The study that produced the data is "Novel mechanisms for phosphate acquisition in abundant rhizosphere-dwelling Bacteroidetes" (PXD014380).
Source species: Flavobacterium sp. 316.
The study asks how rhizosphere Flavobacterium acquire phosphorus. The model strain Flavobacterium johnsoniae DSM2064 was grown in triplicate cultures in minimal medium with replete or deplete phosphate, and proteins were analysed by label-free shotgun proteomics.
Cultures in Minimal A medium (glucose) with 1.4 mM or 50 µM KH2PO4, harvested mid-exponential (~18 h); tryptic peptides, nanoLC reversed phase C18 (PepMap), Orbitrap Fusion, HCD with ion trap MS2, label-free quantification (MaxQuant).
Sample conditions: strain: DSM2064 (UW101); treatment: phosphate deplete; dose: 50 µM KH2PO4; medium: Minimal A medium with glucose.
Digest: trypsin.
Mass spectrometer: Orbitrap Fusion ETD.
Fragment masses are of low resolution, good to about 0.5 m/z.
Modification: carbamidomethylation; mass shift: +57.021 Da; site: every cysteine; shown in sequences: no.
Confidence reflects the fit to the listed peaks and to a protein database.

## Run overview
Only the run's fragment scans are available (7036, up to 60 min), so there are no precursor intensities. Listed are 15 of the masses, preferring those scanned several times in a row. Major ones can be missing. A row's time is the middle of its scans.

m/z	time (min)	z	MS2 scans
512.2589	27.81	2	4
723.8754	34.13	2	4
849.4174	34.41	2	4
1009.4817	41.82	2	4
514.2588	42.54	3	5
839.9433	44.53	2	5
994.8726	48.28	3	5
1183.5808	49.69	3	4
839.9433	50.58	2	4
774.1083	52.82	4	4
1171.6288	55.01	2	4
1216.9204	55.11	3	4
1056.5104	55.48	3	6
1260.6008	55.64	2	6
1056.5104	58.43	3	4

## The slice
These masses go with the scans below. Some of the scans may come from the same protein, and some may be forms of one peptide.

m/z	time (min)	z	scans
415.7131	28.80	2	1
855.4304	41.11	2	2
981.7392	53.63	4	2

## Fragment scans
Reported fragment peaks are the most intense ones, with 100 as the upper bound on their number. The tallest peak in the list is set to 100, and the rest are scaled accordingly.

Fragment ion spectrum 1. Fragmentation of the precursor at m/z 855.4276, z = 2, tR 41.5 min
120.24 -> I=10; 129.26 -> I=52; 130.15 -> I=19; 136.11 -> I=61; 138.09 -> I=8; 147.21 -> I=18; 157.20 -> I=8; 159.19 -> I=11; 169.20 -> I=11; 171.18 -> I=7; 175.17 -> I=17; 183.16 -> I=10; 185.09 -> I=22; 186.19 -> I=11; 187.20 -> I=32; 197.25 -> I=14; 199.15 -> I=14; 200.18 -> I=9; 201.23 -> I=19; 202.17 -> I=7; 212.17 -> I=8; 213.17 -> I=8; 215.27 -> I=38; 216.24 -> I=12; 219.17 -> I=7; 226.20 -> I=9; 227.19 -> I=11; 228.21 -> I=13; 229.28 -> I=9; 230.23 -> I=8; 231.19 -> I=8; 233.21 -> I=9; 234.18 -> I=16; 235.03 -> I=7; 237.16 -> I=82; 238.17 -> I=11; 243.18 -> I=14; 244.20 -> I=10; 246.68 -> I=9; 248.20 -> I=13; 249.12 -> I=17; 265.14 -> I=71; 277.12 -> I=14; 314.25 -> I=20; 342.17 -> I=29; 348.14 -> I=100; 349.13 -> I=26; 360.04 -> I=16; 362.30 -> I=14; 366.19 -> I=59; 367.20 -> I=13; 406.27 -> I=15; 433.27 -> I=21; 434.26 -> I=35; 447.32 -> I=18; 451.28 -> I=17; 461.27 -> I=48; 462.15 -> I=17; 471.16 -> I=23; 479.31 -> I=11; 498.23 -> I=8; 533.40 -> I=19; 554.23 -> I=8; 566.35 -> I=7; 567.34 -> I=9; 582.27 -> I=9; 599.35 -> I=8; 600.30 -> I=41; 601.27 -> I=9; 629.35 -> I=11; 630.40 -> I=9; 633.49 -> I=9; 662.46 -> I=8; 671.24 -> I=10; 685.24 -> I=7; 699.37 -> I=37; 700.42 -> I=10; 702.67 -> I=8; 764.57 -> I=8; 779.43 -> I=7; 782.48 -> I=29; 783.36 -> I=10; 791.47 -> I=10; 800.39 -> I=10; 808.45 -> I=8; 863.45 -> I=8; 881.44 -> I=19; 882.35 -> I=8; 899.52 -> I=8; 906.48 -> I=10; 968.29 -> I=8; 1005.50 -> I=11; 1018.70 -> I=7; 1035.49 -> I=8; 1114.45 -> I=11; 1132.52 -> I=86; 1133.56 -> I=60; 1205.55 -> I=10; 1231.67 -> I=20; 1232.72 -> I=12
Best match: unidentified

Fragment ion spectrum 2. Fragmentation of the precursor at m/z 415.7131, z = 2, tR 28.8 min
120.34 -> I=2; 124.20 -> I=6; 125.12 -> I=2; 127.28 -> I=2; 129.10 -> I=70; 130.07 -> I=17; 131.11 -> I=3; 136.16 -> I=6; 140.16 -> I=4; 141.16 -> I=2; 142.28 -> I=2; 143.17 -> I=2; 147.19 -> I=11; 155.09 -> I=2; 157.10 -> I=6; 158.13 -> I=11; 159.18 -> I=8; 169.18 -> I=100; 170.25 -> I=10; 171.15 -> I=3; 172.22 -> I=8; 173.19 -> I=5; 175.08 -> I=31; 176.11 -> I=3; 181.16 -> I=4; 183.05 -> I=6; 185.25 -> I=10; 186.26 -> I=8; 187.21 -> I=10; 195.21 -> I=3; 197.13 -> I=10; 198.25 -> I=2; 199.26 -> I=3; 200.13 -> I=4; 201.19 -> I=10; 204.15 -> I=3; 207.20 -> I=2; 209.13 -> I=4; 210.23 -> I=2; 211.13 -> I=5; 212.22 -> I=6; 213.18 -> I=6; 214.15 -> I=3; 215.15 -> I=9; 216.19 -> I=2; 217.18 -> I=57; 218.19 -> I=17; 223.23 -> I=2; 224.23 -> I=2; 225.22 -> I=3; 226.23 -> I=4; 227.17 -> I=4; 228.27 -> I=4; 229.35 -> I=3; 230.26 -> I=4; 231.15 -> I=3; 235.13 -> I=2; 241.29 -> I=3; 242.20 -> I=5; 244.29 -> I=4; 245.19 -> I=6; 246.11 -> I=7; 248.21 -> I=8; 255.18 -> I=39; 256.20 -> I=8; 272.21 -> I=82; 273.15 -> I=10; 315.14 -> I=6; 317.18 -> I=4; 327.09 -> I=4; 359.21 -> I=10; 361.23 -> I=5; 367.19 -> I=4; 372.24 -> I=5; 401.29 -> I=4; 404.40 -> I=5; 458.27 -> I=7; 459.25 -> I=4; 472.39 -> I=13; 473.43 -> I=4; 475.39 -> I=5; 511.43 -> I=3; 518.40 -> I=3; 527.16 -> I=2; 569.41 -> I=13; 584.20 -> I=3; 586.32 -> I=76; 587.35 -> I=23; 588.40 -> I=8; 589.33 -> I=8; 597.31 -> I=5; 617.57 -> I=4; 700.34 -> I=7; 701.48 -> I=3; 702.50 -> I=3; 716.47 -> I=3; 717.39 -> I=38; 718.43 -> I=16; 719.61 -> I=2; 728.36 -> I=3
Best match: IMNAEPR
Confidence in the match: 90%
Protein: Uncharacterized OsmC-related protein (SAMN02927916_1547, A0ABY0LJ77, Flavobacterium anhuiense)
Peak assignments: 175.08 -> y(1), 272.21 -> y(2), 401.29 -> y(3), 472.39 -> y(4), 586.32 -> y(5), 717.39 -> y(6), 245.19 -> b(2), 359.21 -> b(3), 157.10 -> y(1)-H2O, 158.13 -> y(1)-NH3, 255.18 -> y(2)-NH3, 700.34 -> y(6)-NH3, 217.18 -> a(2), 473.43 -> y(4) 13C, 587.35 -> y(5) 13C, 701.48 -> y(6)-NH3 13C, 718.43 -> y(6) 13C

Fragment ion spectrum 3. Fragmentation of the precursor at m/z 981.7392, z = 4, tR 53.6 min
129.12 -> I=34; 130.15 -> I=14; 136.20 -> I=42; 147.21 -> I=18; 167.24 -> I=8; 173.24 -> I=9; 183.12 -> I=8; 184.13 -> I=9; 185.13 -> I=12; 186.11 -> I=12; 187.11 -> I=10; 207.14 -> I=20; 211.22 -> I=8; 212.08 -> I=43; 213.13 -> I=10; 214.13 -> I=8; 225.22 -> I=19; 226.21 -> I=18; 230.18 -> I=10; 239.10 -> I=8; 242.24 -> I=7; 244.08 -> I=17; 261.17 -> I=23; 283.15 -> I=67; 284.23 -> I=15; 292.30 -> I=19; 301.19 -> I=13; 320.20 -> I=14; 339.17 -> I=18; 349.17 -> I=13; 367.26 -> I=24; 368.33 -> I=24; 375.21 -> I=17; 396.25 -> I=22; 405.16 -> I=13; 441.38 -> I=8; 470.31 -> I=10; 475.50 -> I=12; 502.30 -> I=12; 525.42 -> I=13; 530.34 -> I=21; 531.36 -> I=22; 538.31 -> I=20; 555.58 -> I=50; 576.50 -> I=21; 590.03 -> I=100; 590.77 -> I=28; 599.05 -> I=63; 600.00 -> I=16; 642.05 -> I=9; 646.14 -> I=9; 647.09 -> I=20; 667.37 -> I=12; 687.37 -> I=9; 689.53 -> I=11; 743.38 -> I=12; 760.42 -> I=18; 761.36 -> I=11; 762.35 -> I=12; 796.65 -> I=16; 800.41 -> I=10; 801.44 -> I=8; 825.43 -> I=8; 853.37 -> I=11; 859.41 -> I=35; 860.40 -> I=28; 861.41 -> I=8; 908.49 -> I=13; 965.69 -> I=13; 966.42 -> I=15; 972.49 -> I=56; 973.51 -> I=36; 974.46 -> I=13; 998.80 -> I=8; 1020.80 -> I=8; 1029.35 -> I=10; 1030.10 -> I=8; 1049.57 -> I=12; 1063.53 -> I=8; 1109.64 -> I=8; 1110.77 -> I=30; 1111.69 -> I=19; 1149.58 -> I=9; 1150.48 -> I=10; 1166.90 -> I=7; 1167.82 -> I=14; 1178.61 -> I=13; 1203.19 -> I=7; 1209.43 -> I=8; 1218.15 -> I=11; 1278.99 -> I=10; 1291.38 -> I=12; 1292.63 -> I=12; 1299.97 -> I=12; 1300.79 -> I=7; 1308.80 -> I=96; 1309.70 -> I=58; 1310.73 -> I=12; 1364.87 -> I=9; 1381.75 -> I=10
Best match: not identified

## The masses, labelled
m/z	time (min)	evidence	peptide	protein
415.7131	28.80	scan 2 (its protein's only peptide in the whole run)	IMNAEPR	Uncharacterized OsmC-related protein (A0ABY0LJ77) (rests on one peptide)
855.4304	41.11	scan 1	not assigned	-
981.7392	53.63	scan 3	not assigned	-